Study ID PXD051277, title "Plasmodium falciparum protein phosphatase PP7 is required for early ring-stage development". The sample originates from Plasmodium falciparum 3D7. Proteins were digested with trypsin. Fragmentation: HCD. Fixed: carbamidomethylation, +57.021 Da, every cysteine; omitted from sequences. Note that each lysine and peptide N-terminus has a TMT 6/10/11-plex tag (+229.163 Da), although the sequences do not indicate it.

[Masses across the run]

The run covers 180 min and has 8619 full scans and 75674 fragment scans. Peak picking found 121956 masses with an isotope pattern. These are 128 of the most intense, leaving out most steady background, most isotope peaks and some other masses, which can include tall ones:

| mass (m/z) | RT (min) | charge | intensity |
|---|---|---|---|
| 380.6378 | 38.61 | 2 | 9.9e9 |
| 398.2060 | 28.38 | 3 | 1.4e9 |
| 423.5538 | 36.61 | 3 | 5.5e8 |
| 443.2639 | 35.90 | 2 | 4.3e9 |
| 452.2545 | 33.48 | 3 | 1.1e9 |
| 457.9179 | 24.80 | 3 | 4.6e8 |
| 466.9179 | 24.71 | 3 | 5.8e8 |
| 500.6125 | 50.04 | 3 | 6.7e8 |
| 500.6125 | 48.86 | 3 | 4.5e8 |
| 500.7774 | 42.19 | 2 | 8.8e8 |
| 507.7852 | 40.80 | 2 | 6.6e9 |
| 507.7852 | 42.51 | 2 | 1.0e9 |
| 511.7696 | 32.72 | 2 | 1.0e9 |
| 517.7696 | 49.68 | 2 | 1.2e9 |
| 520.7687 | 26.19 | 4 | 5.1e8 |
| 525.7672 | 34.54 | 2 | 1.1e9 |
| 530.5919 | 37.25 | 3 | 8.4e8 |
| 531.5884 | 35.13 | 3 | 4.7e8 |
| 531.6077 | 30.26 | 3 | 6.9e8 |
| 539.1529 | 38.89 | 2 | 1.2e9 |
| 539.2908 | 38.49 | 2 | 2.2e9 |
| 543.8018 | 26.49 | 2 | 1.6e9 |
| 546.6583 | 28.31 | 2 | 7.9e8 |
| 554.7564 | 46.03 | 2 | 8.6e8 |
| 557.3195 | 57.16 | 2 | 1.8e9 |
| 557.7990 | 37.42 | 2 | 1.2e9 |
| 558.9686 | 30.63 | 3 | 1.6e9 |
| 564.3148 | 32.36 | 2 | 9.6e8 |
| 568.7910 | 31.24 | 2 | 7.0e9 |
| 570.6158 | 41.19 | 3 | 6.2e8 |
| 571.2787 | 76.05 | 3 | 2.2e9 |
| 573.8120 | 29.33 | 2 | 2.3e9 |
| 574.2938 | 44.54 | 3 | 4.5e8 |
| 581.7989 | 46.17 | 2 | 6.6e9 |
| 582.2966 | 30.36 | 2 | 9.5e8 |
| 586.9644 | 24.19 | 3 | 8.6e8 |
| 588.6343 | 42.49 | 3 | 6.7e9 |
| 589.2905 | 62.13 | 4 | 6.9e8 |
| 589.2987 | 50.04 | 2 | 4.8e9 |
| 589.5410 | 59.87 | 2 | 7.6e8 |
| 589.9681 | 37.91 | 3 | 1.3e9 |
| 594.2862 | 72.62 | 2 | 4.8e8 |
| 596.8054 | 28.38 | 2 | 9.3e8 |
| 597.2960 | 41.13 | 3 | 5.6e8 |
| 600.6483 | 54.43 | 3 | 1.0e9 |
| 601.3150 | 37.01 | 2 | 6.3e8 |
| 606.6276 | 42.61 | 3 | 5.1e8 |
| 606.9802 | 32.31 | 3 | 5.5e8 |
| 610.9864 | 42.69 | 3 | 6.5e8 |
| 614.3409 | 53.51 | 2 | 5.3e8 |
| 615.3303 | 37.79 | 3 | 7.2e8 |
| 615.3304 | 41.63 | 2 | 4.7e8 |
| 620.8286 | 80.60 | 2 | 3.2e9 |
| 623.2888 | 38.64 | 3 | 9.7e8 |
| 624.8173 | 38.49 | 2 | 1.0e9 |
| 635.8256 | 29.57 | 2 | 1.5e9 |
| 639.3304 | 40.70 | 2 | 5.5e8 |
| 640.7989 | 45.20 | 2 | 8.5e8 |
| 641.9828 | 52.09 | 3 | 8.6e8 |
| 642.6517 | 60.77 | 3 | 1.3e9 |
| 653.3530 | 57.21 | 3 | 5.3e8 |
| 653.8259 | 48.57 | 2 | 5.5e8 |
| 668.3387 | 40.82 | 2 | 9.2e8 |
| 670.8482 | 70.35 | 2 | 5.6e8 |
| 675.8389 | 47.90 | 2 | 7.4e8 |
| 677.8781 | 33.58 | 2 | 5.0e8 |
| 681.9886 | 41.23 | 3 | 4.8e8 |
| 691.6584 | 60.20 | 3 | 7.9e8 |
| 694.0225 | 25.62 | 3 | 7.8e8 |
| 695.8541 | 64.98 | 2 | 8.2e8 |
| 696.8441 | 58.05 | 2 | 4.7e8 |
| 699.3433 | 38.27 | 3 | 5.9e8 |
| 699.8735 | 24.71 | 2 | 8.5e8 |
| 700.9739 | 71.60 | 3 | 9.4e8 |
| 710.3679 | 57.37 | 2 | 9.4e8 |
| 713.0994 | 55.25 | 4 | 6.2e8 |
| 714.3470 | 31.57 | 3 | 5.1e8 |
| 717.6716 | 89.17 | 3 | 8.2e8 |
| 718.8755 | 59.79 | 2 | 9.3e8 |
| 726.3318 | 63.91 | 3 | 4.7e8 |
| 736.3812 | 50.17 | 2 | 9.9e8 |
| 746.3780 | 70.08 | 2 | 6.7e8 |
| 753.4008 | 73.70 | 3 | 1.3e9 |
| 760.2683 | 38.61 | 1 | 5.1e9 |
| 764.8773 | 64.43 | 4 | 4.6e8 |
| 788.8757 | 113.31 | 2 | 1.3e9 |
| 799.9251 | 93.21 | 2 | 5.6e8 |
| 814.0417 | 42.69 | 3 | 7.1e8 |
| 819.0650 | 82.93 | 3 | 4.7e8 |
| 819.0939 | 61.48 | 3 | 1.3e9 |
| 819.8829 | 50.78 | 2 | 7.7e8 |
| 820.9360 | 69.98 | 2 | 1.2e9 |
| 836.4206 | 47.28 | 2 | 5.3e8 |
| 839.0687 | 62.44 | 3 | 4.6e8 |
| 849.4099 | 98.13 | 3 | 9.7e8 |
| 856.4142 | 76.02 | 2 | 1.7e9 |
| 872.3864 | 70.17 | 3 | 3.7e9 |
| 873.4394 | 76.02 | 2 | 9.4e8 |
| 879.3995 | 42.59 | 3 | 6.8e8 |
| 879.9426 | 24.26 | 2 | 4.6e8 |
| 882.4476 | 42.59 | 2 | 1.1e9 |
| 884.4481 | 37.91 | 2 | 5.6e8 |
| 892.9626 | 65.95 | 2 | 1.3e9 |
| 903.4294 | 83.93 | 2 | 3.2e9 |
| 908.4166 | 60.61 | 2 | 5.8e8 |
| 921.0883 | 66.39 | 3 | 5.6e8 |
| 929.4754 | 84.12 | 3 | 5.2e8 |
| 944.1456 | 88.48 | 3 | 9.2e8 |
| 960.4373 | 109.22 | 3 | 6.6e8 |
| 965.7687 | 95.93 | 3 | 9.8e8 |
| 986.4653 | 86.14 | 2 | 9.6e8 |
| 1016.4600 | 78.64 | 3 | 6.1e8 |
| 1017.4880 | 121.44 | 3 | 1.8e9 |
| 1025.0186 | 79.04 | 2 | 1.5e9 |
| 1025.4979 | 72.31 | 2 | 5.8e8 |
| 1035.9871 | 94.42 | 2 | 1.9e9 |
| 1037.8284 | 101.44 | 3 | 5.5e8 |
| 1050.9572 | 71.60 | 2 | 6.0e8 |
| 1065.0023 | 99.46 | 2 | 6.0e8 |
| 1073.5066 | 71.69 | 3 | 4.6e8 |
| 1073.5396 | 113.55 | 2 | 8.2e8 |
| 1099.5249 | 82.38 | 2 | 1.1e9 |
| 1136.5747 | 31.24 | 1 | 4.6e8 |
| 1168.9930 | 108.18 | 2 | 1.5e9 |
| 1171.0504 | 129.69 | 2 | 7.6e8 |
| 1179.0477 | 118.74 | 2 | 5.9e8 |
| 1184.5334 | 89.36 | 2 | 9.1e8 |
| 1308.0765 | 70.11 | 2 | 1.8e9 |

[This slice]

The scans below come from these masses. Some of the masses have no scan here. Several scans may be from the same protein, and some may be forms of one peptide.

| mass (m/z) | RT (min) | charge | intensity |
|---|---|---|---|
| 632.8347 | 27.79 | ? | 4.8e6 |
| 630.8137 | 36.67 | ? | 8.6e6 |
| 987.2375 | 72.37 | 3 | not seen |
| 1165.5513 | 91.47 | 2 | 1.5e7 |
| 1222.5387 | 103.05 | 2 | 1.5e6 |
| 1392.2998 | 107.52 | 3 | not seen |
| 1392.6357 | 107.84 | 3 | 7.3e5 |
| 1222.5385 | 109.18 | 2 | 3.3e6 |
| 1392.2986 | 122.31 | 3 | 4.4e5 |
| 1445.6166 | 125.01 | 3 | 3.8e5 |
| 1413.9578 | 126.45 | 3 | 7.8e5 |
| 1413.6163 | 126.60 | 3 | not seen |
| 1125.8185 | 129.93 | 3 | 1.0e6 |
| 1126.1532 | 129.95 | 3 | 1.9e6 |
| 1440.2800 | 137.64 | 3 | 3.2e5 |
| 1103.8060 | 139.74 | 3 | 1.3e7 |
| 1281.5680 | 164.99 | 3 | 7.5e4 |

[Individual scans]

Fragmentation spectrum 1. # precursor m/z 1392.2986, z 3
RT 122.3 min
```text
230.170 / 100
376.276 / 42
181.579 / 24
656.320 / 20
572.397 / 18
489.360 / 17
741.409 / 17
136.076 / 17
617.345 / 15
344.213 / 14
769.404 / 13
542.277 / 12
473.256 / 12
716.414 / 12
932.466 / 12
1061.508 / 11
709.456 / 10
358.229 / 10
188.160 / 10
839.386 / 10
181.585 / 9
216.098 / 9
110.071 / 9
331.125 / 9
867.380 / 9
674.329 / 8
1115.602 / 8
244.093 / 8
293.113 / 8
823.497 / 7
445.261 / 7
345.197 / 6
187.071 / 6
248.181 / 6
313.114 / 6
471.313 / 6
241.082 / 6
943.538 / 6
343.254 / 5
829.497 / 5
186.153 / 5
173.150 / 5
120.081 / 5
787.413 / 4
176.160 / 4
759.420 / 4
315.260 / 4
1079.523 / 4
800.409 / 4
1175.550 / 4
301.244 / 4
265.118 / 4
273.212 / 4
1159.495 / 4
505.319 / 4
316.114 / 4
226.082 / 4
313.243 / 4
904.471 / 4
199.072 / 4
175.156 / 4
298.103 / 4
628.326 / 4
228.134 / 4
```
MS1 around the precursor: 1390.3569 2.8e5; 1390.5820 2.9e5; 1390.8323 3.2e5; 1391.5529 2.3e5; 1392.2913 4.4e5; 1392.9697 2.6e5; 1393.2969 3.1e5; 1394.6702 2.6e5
Ion assignments: 110.071 -> immonium H; 136.076 -> immonium Y; 230.170 -> tag ion; 298.103 -> internal EGE-H2O; 313.114 -> internal NTD-H2O; 316.114 -> internal EGE; 331.125 -> internal NTD; 344.213 -> b1; 376.276 -> y1; 445.261 -> a2; 473.256 -> b2; 489.360 -> y2; 542.277 -> b3-H3PO4; 572.397 -> y3-CH4SO; 656.320 -> b4-H3PO4; 709.456 -> y4-CH4SO; 769.404 -> b5-H3PO4; 823.497 -> y5-CH4SO; 839.386 -> a5; 867.380 -> b5; 932.466 -> b6-H3PO4; 1061.508 -> b7-H3PO4; 1115.602 -> y7-CH4SO; 1159.495 -> b7; 1175.550 -> b8-H3PO4
Best candidate: NES[Phospho]NIYENTDNTLSGISNEGEEYIYENHM[Oxidation]LK (90%)
Source protein: CID domain-containing protein (PF3D7_1140800, Q8IHV7)

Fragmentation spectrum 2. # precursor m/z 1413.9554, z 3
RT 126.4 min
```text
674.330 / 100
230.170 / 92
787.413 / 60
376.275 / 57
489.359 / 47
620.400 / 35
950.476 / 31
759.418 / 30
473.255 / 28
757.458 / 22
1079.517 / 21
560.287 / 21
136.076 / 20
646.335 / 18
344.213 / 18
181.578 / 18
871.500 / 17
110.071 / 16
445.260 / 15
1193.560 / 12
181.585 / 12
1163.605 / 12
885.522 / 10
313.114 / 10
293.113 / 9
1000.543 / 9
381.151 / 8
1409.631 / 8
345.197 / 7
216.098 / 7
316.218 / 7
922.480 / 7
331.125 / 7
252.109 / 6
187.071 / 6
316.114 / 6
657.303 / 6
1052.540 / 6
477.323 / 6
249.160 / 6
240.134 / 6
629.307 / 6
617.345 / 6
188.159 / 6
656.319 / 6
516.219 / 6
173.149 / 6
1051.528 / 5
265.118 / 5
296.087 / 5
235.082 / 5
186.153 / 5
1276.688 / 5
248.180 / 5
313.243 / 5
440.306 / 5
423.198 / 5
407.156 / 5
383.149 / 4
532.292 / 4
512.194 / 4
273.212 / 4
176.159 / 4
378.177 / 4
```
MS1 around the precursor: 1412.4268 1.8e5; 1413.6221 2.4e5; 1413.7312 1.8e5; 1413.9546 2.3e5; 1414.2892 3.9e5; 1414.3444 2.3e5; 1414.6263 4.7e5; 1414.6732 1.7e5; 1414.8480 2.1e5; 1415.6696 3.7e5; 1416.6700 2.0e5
Ion assignments: 110.071 -> immonium H; 136.076 -> immonium Y; 187.071 -> internal EG; 216.098 -> internal NT; 230.170 -> tag ion; 252.109 -> internal NH; 265.118 -> internal YE-CO; 293.113 -> internal YE; 313.114 -> internal ESN-H2O; 316.114 -> internal EGE; 316.218 -> a1; 331.125 -> internal ESN; 344.213 -> b1; 376.275 -> y1; 381.151 -> internal ENH; 383.149 -> internal NHM; 407.156 -> internal YEN; 445.260 -> a2; 473.255 -> b2; 489.359 -> y2; 512.194 -> internal ENHM; 532.292 -> a3; 560.287 -> b3; 620.400 -> y3; 646.335 -> a4; 656.319 -> b4-H2O; 657.303 -> b4-NH3; 674.330 -> b4; 757.458 -> y4; 759.418 -> a5; 787.413 -> b5; 871.500 -> y5; 922.480 -> a6; 950.476 -> b6; 1000.543 -> y6; 1051.528 -> a7; 1052.540 -> a7 isotope; 1079.517 -> b7; 1163.605 -> y7; 1193.560 -> b8; 1276.688 -> y8; 1409.631 -> b10
Best candidate: NESNIYENTDNTLS[Phospho]GIS[Phospho]NEGEEYIYENHMLK isolated at M+1 (20%); alternatively NESNIYENTDNT[Phospho]LS[Phospho]GISNEGEEYIYENHMLK isolated at M+1 (15%); alternatively NESNIYENTDNT[Phospho]LSGIS[Phospho]NEGEEYIYENHMLK isolated at M+1 (15%); alternatively NESNIYENTDNTLS[Phospho]GISNEGEEY[Phospho]IYENHMLK isolated at M+1 (10%); alternatively something unlisted (40%)
Positional isomers that this scan does not fully resolve.
Source protein: CID domain-containing protein (PF3D7_1140800, Q8IHV7), if the peptide is right

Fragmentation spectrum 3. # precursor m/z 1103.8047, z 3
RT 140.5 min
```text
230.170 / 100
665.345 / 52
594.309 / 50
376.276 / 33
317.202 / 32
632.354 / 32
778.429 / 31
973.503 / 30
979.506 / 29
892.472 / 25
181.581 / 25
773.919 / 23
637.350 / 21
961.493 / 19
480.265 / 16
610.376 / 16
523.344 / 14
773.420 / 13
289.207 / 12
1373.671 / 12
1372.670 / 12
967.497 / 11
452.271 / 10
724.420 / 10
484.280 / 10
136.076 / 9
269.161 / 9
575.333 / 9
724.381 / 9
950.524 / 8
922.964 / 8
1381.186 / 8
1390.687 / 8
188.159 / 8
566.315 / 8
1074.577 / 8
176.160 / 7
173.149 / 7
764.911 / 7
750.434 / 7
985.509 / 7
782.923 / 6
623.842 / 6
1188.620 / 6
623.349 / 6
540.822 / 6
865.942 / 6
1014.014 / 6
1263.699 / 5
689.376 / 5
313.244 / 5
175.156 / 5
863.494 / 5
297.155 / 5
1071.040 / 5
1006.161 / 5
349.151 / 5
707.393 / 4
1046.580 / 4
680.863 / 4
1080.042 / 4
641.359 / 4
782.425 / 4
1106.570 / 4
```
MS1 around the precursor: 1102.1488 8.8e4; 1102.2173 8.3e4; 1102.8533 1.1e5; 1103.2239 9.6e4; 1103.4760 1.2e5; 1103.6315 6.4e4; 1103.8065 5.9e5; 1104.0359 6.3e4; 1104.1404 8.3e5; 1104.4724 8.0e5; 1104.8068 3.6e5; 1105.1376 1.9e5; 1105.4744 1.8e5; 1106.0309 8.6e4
Ion assignments: none
Best candidate: no confident match

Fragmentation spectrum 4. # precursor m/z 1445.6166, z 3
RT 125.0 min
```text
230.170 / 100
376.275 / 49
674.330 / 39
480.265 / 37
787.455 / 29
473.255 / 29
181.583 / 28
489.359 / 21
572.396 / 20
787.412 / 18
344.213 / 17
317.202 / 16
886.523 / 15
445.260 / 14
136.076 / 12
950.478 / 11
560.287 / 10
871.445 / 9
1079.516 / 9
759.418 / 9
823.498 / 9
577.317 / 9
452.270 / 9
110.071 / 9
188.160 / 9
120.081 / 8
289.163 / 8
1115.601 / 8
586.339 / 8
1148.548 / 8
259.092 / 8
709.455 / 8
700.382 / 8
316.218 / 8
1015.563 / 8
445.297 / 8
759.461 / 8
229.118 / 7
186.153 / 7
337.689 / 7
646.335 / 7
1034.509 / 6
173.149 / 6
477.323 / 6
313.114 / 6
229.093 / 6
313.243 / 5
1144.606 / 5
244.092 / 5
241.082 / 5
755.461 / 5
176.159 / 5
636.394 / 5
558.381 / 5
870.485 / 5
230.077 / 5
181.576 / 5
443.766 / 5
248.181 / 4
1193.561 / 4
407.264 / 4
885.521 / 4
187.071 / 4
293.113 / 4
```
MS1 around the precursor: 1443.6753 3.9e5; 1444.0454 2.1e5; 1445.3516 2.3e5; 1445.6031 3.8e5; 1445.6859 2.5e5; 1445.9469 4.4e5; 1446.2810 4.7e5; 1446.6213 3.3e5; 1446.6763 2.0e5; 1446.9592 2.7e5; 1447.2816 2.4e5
Ion assignments: 110.071 -> immonium H; 136.076 -> immonium Y; 230.170 -> tag ion; 316.218 -> a1; 344.213 -> b1; 376.275 -> y1; 445.260 -> a2; 473.255 -> b2; 489.359 -> y2; 560.287 -> b3; 572.396 -> y3-CH4SO; 636.394 -> y3; 646.335 -> a4; 674.330 -> b4; 709.455 -> y4-CH4SO; 759.418 -> a5; 787.412 -> b5; 823.498 -> y5-CH4SO; 950.478 -> b6; 1079.516 -> b7; 1193.561 -> b8
Best candidate: NESNIYENTDNTLS[Phospho]GIS[Phospho]NEGEEYIY[Phospho]ENHM[Oxidation]LK (5%); alternatively NESNIYENT[Phospho]DNTLS[Phospho]GISNEGEEYIY[Phospho]ENHM[Oxidation]LK (5%); alternatively NESNIYENTDNTLS[Phospho]GISNEGEEY[Phospho]IY[Phospho]ENHM[Oxidation]LK (5%); alternatively NESNIYENT[Phospho]DNTLSGISNEGEEY[Phospho]IY[Phospho]ENHM[Oxidation]LK (5%); alternatively something unlisted (80%)
Positional isomers that this scan does not fully resolve.
Source protein: CID domain-containing protein (PF3D7_1140800, Q8IHV7), if the peptide is right

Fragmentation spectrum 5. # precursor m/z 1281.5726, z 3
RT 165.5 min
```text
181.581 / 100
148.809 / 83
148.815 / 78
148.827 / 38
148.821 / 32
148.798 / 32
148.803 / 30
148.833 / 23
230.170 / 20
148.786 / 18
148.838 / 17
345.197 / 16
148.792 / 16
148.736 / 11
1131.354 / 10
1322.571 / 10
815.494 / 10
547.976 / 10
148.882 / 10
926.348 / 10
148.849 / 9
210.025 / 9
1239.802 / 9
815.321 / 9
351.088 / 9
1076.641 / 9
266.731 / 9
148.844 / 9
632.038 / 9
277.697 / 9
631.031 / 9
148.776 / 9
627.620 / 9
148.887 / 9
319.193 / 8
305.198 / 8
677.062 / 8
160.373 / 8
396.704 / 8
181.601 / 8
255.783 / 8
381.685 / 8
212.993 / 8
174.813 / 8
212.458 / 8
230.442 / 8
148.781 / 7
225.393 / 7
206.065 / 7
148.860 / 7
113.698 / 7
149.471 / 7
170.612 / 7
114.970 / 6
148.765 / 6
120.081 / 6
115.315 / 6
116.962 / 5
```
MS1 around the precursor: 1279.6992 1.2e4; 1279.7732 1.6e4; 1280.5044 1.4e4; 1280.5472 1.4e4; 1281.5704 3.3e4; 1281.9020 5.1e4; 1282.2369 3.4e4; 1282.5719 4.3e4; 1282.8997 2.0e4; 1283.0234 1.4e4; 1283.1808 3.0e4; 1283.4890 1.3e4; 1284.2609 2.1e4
Ion assignments: none
Best candidate: none found

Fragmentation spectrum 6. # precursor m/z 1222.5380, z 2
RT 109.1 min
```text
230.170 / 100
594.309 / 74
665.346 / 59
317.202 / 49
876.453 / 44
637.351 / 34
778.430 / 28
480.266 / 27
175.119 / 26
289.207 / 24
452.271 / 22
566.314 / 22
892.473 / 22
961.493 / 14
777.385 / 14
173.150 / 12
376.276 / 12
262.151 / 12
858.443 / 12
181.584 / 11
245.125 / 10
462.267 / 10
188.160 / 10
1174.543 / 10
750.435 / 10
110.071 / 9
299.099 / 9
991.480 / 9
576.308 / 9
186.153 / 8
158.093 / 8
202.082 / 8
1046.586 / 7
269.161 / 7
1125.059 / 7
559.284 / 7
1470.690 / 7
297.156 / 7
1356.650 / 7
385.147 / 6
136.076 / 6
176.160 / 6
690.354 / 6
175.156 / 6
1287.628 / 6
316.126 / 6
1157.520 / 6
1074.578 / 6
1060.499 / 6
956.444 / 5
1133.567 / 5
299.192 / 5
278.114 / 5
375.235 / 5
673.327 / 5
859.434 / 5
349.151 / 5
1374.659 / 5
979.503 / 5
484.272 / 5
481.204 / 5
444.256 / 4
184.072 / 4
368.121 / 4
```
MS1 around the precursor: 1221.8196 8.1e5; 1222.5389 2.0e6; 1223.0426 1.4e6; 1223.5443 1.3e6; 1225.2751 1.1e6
Ion assignments: 136.076 -> immonium Y; 158.093 -> y1-NH3; 175.119 -> y1; 184.072 -> internal SN-H2O; 202.082 -> internal SN; 230.170 -> tag ion; 245.125 -> y2-NH3; 262.151 -> y2; 278.114 -> internal YN; 289.207 -> a1; 316.126 -> internal SNN; 317.202 -> b1; 349.151 -> internal YNA; 375.235 -> y3; 444.256 -> y4-H2O; 452.271 -> a2; 462.267 -> y4; 480.266 -> b2; 559.284 -> y5-NH3; 566.314 -> a3; 576.308 -> y5; 594.309 -> b3; 637.351 -> a4; 665.346 -> b4; 673.327 -> y6-NH3; 690.354 -> y6; 750.435 -> a5; 777.385 -> y7; 778.430 -> b5; 858.443 -> y8-H2O; 859.434 -> y8-NH3; 876.453 -> y8; 892.473 -> b6; 961.493 -> b7-H3PO4; 991.480 -> y9; 1060.499 -> y10-H3PO4; 1074.578 -> b8-H3PO4; 1174.543 -> y11-H3PO4; 1287.628 -> y12-H3PO4
Best candidate: SYNALNS[Phospho]LNS[Phospho]DVSNNSISR (99%)
Source protein: Uncharacterized protein (PF3D7_0813000, A0A5K1K7Z9)

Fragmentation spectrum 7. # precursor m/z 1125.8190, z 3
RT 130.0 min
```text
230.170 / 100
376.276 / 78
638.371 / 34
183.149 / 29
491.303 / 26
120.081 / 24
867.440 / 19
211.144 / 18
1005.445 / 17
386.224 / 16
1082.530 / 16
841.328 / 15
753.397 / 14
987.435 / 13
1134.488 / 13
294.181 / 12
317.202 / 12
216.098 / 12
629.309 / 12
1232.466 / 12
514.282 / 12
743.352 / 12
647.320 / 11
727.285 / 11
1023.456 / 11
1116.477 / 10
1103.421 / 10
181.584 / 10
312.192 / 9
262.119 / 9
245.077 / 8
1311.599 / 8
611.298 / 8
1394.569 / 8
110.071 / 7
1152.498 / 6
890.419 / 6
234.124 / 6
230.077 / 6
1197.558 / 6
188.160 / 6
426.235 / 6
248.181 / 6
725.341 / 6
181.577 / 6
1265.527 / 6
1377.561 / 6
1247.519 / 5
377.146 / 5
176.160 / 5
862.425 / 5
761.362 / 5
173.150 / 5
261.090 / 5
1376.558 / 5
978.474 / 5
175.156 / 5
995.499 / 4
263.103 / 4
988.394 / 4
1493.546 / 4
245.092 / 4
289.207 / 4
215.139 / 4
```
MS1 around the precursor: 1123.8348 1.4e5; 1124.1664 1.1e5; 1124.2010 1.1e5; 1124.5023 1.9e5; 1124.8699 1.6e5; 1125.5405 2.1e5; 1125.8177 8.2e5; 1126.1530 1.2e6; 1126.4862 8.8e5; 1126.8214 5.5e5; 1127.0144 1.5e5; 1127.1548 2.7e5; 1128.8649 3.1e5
Ion assignments: 120.081 -> immonium F; 183.149 -> internal PL-CO; 211.144 -> internal PL; 215.139 -> internal LT; 216.098 -> internal TN; 230.077 -> internal DN; 230.170 -> tag ion; 234.124 -> internal NF-CO; 245.077 -> internal DE; 261.090 -> internal EM; 262.119 -> internal NF; 263.103 -> internal FD; 289.207 -> a1; 294.181 -> internal PLT-H2O; 312.192 -> internal PLT; 317.202 -> b1; 376.276 -> y1; 377.146 -> internal DNF; 386.224 -> b2-H3PO4; 426.235 -> internal PLTN; 491.303 -> y2; 514.282 -> b3-H3PO4; 629.309 -> b4-H3PO4; 638.371 -> y3; 727.285 -> b4; 743.352 -> b5-H3PO4; 753.397 -> y4; 841.328 -> b5; 867.440 -> y5; 890.419 -> b6-H3PO4; 978.474 -> y6-NH3; 988.394 -> b6; 995.499 -> y6; 1005.445 -> b7-H3PO4; 1082.530 -> y7; 1103.421 -> b7; 1134.488 -> b8-H3PO4; 1197.558 -> y8; 1232.466 -> b8; 1265.527 -> b9-H3PO4; 1311.599 -> y9; 1394.569 -> b10-H3PO4
Best candidate: SS[Phospho]QDNFDEMEPLTNFNDSQNDFDK (98%)
Source protein: CID domain-containing protein (PF3D7_1140800, Q8IHV7)

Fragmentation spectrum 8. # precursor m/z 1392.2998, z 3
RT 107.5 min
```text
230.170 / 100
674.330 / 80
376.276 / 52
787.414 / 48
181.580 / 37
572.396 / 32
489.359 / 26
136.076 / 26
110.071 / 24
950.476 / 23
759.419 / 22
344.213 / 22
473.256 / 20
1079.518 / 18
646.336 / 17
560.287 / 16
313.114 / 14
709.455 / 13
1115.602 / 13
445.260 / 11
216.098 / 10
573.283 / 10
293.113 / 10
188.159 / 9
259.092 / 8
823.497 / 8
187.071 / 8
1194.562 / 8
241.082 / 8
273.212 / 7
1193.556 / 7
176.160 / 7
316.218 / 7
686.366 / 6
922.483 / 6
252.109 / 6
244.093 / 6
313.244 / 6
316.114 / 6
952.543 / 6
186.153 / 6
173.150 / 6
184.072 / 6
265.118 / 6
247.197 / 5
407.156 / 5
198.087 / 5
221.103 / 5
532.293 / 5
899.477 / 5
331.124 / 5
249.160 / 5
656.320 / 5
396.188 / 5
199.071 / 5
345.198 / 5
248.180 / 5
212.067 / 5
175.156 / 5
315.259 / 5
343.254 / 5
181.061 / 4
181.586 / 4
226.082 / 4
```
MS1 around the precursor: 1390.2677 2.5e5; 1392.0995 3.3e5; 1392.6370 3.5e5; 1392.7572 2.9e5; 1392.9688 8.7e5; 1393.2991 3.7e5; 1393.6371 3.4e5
Ion assignments: 110.071 -> immonium H; 136.076 -> immonium Y; 187.071 -> internal EG; 198.087 -> internal NT-H2O; 216.098 -> internal NT; 226.082 -> internal EN-H2O; 230.170 -> tag ion; 241.082 -> internal EE-H2O; 244.093 -> internal EN; 252.109 -> internal NH; 259.092 -> internal EE; 265.118 -> internal YE-CO; 293.113 -> internal YE; 313.114 -> internal ESN-H2O; 316.114 -> internal EGE; 316.218 -> a1; 331.124 -> internal ESN; 344.213 -> b1; 376.276 -> y1; 407.156 -> internal YEN; 445.260 -> a2; 473.256 -> b2; 489.359 -> y2; 532.293 -> a3; 560.287 -> b3; 572.396 -> y3-CH4SO; 646.336 -> a4; 656.320 -> b4-H2O; 674.330 -> b4; 709.455 -> y4-CH4SO; 759.419 -> a5; 787.414 -> b5; 823.497 -> y5-CH4SO; 922.483 -> a6; 950.476 -> b6; 952.543 -> y6-CH4SO; 1079.518 -> b7; 1193.556 -> b8; 1194.562 -> b8 isotope
Best candidate: NESNIYENTDNTLSGISNEGEEYIY[Phospho]ENHM[Oxidation]LK (35%); alternatively NESNIYENTDNTLSGISNEGEEY[Phospho]IYENHM[Oxidation]LK (15%); alternatively NESNIYENTDNTLS[Phospho]GISNEGEEYIYENHM[Oxidation]LK (10%); alternatively NESNIYENTDNTLSGIS[Phospho]NEGEEYIYENHM[Oxidation]LK (10%); alternatively something unlisted (30%)
Positional isomers that this scan does not fully resolve.
Source protein: CID domain-containing protein (PF3D7_1140800, Q8IHV7), if the peptide is right

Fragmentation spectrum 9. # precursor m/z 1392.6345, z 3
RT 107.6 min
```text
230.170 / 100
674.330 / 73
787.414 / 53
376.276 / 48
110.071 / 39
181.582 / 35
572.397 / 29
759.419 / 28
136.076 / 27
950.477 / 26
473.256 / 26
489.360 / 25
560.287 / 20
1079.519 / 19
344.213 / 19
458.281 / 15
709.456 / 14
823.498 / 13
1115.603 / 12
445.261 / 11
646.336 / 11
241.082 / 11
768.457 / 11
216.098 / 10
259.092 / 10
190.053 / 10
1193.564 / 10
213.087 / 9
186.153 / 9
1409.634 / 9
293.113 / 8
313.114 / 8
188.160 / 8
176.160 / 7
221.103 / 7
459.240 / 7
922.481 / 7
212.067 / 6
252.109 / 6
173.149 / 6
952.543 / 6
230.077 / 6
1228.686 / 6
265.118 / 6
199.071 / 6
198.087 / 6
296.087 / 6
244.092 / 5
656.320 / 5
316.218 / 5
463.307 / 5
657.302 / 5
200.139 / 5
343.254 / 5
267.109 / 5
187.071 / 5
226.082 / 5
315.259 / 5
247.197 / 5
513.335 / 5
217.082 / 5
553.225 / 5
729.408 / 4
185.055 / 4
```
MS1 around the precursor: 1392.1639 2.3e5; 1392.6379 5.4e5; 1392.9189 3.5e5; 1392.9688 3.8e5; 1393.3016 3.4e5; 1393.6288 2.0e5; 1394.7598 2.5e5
Ion assignments: 110.071 -> immonium H; 136.076 -> immonium Y; 187.071 -> internal EG; 198.087 -> internal NT-H2O; 199.071 -> internal ES-H2O; 216.098 -> internal NT; 217.082 -> internal ES; 226.082 -> internal EN-H2O; 230.077 -> internal DN; 230.170 -> tag ion; 241.082 -> internal EE-H2O; 244.092 -> internal EN; 252.109 -> internal NH; 259.092 -> internal EE; 265.118 -> internal YE-CO; 293.113 -> internal YE; 316.218 -> a1; 344.213 -> b1; 376.276 -> y1; 445.261 -> a2; 473.256 -> b2; 489.360 -> y2; 560.287 -> b3; 572.397 -> y3-CH4SO; 646.336 -> a4; 656.320 -> b4-H2O; 657.302 -> b4-NH3; 674.330 -> b4; 709.456 -> y4-CH4SO; 759.419 -> a5; 787.414 -> b5; 823.498 -> y5-CH4SO; 922.481 -> a6; 950.477 -> b6; 952.543 -> y6-CH4SO; 1079.519 -> b7; 1193.564 -> b8; 1409.634 -> b10
Best candidate: NESNIYENTDNTLSGISNEGEEYIY[Phospho]ENHM[Oxidation]LK isolated at M+1 (45%); alternatively NESNIYENTDNTLSGISNEGEEY[Phospho]IYENHM[Oxidation]LK isolated at M+1 (15%); alternatively NESNIYENTDNTLS[Phospho]GISNEGEEYIYENHM[Oxidation]LK isolated at M+1 (10%); alternatively NESNIYENTDNTLSGIS[Phospho]NEGEEYIYENHM[Oxidation]LK isolated at M+1 (10%); alternatively something unlisted (20%)
Positional isomers that this scan does not fully resolve.
Source protein: CID domain-containing protein (PF3D7_1140800, Q8IHV7), if the peptide is right

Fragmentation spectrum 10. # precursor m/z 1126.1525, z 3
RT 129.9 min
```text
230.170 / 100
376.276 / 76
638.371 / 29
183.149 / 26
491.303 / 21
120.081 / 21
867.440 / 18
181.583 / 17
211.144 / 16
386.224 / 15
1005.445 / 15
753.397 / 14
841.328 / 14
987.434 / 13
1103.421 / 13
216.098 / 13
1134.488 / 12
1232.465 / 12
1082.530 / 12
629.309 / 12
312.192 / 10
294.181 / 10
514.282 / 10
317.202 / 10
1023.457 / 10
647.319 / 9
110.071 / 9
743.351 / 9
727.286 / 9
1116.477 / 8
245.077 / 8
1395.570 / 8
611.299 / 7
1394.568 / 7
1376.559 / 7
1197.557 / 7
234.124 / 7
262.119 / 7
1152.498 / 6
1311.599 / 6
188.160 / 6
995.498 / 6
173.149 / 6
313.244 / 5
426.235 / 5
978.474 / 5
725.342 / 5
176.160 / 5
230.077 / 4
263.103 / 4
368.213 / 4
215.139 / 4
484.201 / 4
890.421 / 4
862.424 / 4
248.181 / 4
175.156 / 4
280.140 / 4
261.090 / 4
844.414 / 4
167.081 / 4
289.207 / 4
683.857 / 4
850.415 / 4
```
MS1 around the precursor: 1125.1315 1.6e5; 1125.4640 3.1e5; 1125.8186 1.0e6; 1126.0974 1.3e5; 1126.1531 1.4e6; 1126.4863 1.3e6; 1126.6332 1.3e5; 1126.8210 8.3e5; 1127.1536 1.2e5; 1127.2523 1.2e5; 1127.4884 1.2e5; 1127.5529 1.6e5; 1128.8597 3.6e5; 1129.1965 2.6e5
Ion assignments: 120.081 -> immonium F; 183.149 -> internal PL-CO; 211.144 -> internal PL; 215.139 -> internal LT; 216.098 -> internal TN; 230.077 -> internal DN; 230.170 -> tag ion; 234.124 -> internal NF-CO; 245.077 -> internal DE; 261.090 -> internal EM; 262.119 -> internal NF; 263.103 -> internal FD; 289.207 -> a1; 294.181 -> internal PLT-H2O; 312.192 -> internal PLT; 317.202 -> b1; 376.276 -> y1; 386.224 -> b2-H3PO4; 426.235 -> internal PLTN; 484.201 -> b2; 491.303 -> y2; 514.282 -> b3-H3PO4; 629.309 -> b4-H3PO4; 638.371 -> y3; 727.286 -> b4; 743.351 -> b5-H3PO4; 753.397 -> y4; 841.328 -> b5; 850.415 -> y5-NH3; 867.440 -> y5; 890.421 -> b6-H3PO4; 978.474 -> y6-NH3; 995.498 -> y6; 1005.445 -> b7-H3PO4; 1082.530 -> y7; 1103.421 -> b7; 1134.488 -> b8-H3PO4; 1197.557 -> y8; 1232.465 -> b8; 1311.599 -> y9; 1394.568 -> b10-H3PO4; 1395.570 -> b10-H3PO4 isotope
Best candidate: SS[Phospho]QDNFDEMEPLTNFNDSQNDFDK isolated at M+1 (95%)
Source protein: CID domain-containing protein (PF3D7_1140800, Q8IHV7)

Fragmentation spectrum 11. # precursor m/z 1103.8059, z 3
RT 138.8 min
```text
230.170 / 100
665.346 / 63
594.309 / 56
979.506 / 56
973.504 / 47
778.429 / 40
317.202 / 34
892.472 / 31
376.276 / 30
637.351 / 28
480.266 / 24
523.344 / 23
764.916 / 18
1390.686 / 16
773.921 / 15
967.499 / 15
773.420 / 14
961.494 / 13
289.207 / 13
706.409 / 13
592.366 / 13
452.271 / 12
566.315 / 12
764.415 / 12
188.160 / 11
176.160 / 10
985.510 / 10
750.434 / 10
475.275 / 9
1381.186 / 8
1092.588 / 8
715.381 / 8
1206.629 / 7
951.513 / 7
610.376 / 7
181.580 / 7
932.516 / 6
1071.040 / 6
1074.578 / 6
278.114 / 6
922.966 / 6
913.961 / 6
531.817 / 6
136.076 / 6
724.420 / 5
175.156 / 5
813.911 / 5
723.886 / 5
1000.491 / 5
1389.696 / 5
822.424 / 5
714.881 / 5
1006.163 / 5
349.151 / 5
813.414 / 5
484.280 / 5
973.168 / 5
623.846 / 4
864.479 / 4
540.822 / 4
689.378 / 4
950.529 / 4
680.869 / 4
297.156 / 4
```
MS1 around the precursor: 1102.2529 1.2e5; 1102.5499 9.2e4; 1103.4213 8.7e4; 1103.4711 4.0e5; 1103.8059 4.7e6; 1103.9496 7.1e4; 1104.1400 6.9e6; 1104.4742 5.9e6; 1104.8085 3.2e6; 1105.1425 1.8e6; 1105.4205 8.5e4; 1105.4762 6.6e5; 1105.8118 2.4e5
Ion assignments: none
Best candidate: no reliable match

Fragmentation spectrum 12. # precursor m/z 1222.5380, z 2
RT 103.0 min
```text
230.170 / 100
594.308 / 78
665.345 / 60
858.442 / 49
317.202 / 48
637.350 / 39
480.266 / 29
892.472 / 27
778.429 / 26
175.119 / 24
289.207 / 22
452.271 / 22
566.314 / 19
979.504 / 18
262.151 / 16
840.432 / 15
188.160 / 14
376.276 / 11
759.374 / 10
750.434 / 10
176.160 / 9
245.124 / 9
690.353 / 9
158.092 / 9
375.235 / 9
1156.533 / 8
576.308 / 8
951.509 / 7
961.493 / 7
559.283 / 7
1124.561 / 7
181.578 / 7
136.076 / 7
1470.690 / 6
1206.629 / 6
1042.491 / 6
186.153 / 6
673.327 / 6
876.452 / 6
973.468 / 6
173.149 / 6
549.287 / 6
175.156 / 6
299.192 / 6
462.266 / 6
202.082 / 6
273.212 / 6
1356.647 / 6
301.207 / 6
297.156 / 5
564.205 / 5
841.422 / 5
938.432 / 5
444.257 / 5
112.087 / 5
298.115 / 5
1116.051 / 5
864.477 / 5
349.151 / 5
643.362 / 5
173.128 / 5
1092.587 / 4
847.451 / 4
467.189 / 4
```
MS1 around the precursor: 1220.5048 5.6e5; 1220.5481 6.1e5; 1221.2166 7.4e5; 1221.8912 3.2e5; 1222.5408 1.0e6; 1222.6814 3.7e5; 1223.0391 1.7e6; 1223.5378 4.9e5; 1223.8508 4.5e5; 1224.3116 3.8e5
The same precursor as scan 6, but 6 min earlier. A modification may sit on another residue here, which would move the fragments between the two sites. Recurring here: that scan's b5, b6, y1, y2, y3, y4, y5 and y6.
Ion assignments: 112.087 -> immonium R-NH3; 136.076 -> immonium Y; 158.092 -> y1-NH3; 175.119 -> y1; 202.082 -> internal NS; 230.170 -> tag ion; 245.124 -> y2-NH3; 262.151 -> y2; 289.207 -> a1; 317.202 -> b1; 349.151 -> internal YNA; 375.235 -> y3; 444.257 -> y4-H2O; 452.271 -> a2; 462.266 -> y4; 480.266 -> b2; 559.283 -> y5-NH3; 566.314 -> a3; 576.308 -> y5; 594.308 -> b3; 637.350 -> a4; 665.345 -> b4; 673.327 -> y6-NH3; 690.353 -> y6; 750.434 -> a5; 759.374 -> y7-H3PO4; 778.429 -> b5; 858.442 -> y8-H3PO4; 864.477 -> a6; 892.472 -> b6; 951.509 -> a7; 961.493 -> b7-H2O; 973.468 -> y9-H3PO4; 979.504 -> b7; 1092.587 -> b8; 1206.629 -> b9
Best candidate: SYNALNSLNS[Phospho]DVS[Phospho]NNSISR (99%)
Source protein: Uncharacterized protein (PF3D7_0813000, A0A5K1K7Z9)

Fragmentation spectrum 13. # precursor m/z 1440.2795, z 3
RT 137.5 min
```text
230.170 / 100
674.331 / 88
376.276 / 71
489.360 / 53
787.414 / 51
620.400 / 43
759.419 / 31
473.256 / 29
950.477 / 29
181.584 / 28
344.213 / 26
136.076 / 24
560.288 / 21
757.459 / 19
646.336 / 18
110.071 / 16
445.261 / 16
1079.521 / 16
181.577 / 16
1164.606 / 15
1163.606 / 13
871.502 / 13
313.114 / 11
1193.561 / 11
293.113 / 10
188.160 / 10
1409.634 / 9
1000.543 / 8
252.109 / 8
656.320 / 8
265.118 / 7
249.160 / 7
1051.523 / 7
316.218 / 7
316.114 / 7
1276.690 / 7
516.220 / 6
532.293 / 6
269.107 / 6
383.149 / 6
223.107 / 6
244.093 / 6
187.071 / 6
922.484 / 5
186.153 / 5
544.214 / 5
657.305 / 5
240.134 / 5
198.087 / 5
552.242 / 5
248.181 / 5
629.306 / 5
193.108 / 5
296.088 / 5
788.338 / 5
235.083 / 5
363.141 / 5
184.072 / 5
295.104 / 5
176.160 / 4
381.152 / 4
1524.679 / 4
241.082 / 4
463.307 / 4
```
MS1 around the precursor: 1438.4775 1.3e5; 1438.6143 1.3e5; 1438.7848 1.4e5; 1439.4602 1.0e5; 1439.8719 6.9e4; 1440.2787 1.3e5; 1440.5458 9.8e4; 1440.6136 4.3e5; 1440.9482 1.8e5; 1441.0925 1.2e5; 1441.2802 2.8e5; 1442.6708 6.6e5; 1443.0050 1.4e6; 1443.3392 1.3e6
Ion assignments: 110.071 -> immonium H; 136.076 -> immonium Y; 187.071 -> internal EG; 230.170 -> tag ion; 244.093 -> internal EN; 252.109 -> internal NH; 265.118 -> internal YE-CO; 269.107 -> internal HM; 293.113 -> internal YE; 295.104 -> internal T[Phospho]L; 316.114 -> internal EGE; 316.218 -> a1; 344.213 -> b1; 363.141 -> internal ENH-H2O; 376.276 -> y1; 381.152 -> internal ENH; 383.149 -> internal NHM; 445.261 -> a2; 473.256 -> b2; 489.360 -> y2; 532.293 -> a3; 544.214 -> internal YENH; 560.288 -> b3; 620.400 -> y3; 646.336 -> a4; 656.320 -> b4-H2O; 657.305 -> b4-NH3; 674.331 -> b4; 757.459 -> y4; 759.419 -> a5; 787.414 -> b5; 871.502 -> y5; 922.484 -> a6; 950.477 -> b6; 1000.543 -> y6; 1051.523 -> a7; 1079.521 -> b7; 1163.606 -> y7; 1164.606 -> y7 isotope; 1193.561 -> b8; 1276.690 -> y8; 1409.634 -> b10
Best candidate: NESNIYENTDNT[Phospho]LS[Phospho]GIS[Phospho]NEGEEYIYENHMLK (30%); alternatively NESNIYENTDNTLS[Phospho]GIS[Phospho]NEGEEY[Phospho]IYENHMLK (20%); alternatively NESNIYENTDNT[Phospho]LS[Phospho]GISNEGEEY[Phospho]IYENHMLK (15%); alternatively NESNIYENTDNT[Phospho]LSGIS[Phospho]NEGEEY[Phospho]IYENHMLK (15%); alternatively something unlisted (20%)
Positional isomers that this scan does not fully resolve.
Source protein: CID domain-containing protein (PF3D7_1140800, Q8IHV7), if the peptide is right

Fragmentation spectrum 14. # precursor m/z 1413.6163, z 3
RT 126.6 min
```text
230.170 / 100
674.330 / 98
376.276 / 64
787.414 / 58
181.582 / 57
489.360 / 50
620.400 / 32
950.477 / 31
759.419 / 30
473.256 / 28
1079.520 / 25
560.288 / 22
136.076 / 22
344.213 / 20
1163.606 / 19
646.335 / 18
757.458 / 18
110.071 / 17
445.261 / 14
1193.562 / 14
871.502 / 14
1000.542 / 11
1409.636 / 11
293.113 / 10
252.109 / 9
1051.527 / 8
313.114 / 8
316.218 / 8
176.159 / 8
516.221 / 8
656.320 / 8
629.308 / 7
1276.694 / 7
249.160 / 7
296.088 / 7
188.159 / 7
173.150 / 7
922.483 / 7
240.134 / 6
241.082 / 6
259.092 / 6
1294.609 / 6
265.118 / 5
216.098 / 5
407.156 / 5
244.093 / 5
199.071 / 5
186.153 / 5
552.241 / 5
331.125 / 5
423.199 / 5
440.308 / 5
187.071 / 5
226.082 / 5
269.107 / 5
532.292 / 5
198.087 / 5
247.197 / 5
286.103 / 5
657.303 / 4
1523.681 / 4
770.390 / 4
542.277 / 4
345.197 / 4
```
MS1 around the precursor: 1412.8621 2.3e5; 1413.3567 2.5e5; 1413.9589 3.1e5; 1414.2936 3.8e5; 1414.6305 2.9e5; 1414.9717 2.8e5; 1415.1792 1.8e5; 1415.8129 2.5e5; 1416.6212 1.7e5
Ion assignments: 110.071 -> immonium H; 136.076 -> immonium Y; 187.071 -> internal EG; 198.087 -> internal NT-H2O; 216.098 -> internal NT; 226.082 -> internal EN-H2O; 230.170 -> tag ion; 241.082 -> internal EE-H2O; 244.093 -> internal EN; 252.109 -> internal NH; 259.092 -> internal EE; 265.118 -> internal YE-CO; 269.107 -> internal HM; 293.113 -> internal YE; 313.114 -> internal ESN-H2O; 316.218 -> a1; 331.125 -> internal ESN; 344.213 -> b1; 376.276 -> y1; 407.156 -> internal YEN; 445.261 -> a2; 473.256 -> b2; 489.360 -> y2; 532.292 -> a3; 542.277 -> b3-H2O; 560.288 -> b3; 620.400 -> y3; 646.335 -> a4; 656.320 -> b4-H2O; 657.303 -> b4-NH3; 674.330 -> b4; 757.458 -> y4; 759.419 -> a5; 770.390 -> b5-NH3; 787.414 -> b5; 871.502 -> y5; 922.483 -> a6; 950.477 -> b6; 1000.542 -> y6; 1051.527 -> a7; 1079.520 -> b7; 1163.606 -> y7; 1193.562 -> b8; 1276.694 -> y8; 1294.609 -> b9; 1409.636 -> b10; 1523.681 -> b11
Best candidate: NESNIYENTDNTLS[Phospho]GIS[Phospho]NEGEEYIYENHMLK (30%); alternatively NESNIYENTDNT[Phospho]LS[Phospho]GISNEGEEYIYENHMLK (15%); alternatively NESNIYENTDNTLS[Phospho]GISNEGEEY[Phospho]IYENHMLK (15%); alternatively NESNIYENTDNTLSGIS[Phospho]NEGEEY[Phospho]IYENHMLK (15%); alternatively something unlisted (25%)
Positional isomers that this scan does not fully resolve.
Source protein: CID domain-containing protein (PF3D7_1140800, Q8IHV7), if the peptide is right

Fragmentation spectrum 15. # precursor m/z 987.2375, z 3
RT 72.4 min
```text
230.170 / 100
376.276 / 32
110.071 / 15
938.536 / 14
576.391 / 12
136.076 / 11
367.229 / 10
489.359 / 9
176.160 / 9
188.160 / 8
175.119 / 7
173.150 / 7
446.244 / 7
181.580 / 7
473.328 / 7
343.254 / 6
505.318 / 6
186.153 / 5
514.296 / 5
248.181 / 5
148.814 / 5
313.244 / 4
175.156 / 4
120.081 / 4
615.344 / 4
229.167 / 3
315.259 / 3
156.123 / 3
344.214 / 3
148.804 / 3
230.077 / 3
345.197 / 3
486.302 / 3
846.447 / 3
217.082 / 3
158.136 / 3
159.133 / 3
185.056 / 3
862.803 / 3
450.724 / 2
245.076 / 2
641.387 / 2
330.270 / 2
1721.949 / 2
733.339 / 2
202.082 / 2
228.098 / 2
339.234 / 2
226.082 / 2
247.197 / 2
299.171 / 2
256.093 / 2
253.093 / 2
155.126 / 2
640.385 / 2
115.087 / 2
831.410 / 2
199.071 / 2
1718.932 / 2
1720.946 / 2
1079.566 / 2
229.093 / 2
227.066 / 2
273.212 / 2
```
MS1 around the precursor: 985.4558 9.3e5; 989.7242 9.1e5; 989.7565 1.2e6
Ion assignments: none
Best candidate: no confident match

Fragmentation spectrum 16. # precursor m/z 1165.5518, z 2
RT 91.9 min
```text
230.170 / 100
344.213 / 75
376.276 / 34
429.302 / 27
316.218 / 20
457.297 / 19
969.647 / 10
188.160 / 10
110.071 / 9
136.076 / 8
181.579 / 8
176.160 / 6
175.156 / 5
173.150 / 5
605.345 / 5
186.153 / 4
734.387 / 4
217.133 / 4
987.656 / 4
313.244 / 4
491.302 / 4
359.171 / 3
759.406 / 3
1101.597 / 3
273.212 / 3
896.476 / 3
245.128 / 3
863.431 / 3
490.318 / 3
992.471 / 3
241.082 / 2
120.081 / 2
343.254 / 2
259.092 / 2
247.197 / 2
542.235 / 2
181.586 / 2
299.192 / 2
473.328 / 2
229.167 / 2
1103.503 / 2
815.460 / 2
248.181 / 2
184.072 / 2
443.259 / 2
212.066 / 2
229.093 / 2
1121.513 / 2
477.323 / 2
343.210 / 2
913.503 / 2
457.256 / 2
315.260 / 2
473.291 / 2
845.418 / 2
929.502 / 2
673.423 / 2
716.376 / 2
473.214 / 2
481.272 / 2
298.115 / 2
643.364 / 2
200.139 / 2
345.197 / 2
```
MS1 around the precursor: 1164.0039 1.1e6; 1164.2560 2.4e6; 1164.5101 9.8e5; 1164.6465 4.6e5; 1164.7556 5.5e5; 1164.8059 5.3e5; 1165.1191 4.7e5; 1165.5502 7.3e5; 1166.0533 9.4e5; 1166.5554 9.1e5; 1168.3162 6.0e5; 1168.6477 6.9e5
Ion assignments: 120.081 -> immonium F; 217.133 -> internal PF-CO; 229.093 -> internal NN; 230.170 -> tag ion; 241.082 -> internal EE-H2O; 245.128 -> internal PF; 259.092 -> internal EE; 316.218 -> a1; 344.213 -> b1; 359.171 -> internal PFN; 376.276 -> y1; 429.302 -> a2; 457.297 -> b2; 473.214 -> internal PFNN; 473.291 -> y2-H2O; 491.302 -> y2; 605.345 -> y3; 716.376 -> y4-H2O; 734.387 -> y4; 815.460 -> b5; 845.418 -> y5-H2O; 863.431 -> y5; 929.502 -> b6; 992.471 -> y6; 1103.503 -> y7-H2O; 1121.513 -> y7
Best candidate: NIPFNNS[Phospho]IEEEENDK (99%)
Source protein: CID domain-containing protein (PF3D7_1140800, Q8IHV7)

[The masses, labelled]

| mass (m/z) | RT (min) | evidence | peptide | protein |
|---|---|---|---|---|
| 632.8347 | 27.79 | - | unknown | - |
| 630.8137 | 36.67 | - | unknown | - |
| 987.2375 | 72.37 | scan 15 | unknown | - |
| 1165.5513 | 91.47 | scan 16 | NIPFNNS[Phospho]IEEEENDK | CID domain-containing protein (Q8IHV7) |
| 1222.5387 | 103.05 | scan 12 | SYNALNSLNS[Phospho]DVS[Phospho]NNSISR | Uncharacterized protein (A0A5K1K7Z9) |
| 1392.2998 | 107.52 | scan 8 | NESNIYENTDNTLSGISNEGEEYIY[Phospho]ENHM[Oxidation]LK (only a guess) | CID domain-containing protein (Q8IHV7), if the peptide is right |
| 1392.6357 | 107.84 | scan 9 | NESNIYENTDNTLSGISNEGEEYIY[Phospho]ENHM[Oxidation]LK isolated at M+1 (only a guess) | CID domain-containing protein (Q8IHV7), if the peptide is right |
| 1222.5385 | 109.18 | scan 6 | SYNALNS[Phospho]LNS[Phospho]DVSNNSISR | Uncharacterized protein (A0A5K1K7Z9) |
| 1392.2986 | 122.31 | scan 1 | NES[Phospho]NIYENTDNTLSGISNEGEEYIYENHM[Oxidation]LK | CID domain-containing protein (Q8IHV7) |
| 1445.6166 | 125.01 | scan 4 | NESNIYENTDNTLS[Phospho]GIS[Phospho]NEGEEYIY[Phospho]ENHM[Oxidation]LK (only a guess) | CID domain-containing protein (Q8IHV7), if the peptide is right |
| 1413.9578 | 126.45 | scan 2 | NESNIYENTDNTLS[Phospho]GIS[Phospho]NEGEEYIYENHMLK isolated at M+1 (only a guess) | CID domain-containing protein (Q8IHV7), if the peptide is right |
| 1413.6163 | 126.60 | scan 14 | NESNIYENTDNTLS[Phospho]GIS[Phospho]NEGEEYIYENHMLK (only a guess) | CID domain-containing protein (Q8IHV7), if the peptide is right |
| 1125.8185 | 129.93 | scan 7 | SS[Phospho]QDNFDEMEPLTNFNDSQNDFDK | CID domain-containing protein (Q8IHV7) |
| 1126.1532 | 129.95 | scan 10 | SS[Phospho]QDNFDEMEPLTNFNDSQNDFDK isolated at M+1 | CID domain-containing protein (Q8IHV7) |
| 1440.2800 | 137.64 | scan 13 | NESNIYENTDNT[Phospho]LS[Phospho]GIS[Phospho]NEGEEYIYENHMLK (only a guess) | CID domain-containing protein (Q8IHV7), if the peptide is right |
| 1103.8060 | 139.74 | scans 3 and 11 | unknown | - |
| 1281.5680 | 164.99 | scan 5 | unknown | - |

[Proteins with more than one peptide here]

- Scans 1, 7, 10 and 16: 3 peptides of CID domain-containing protein (PF3D7_1140800, Q8IHV7). These scans cover residues 276-299, 391-405 and 426-456 of its 803 residues. Scans 2, 4, 8, 9, 13 and 14 may belong here too.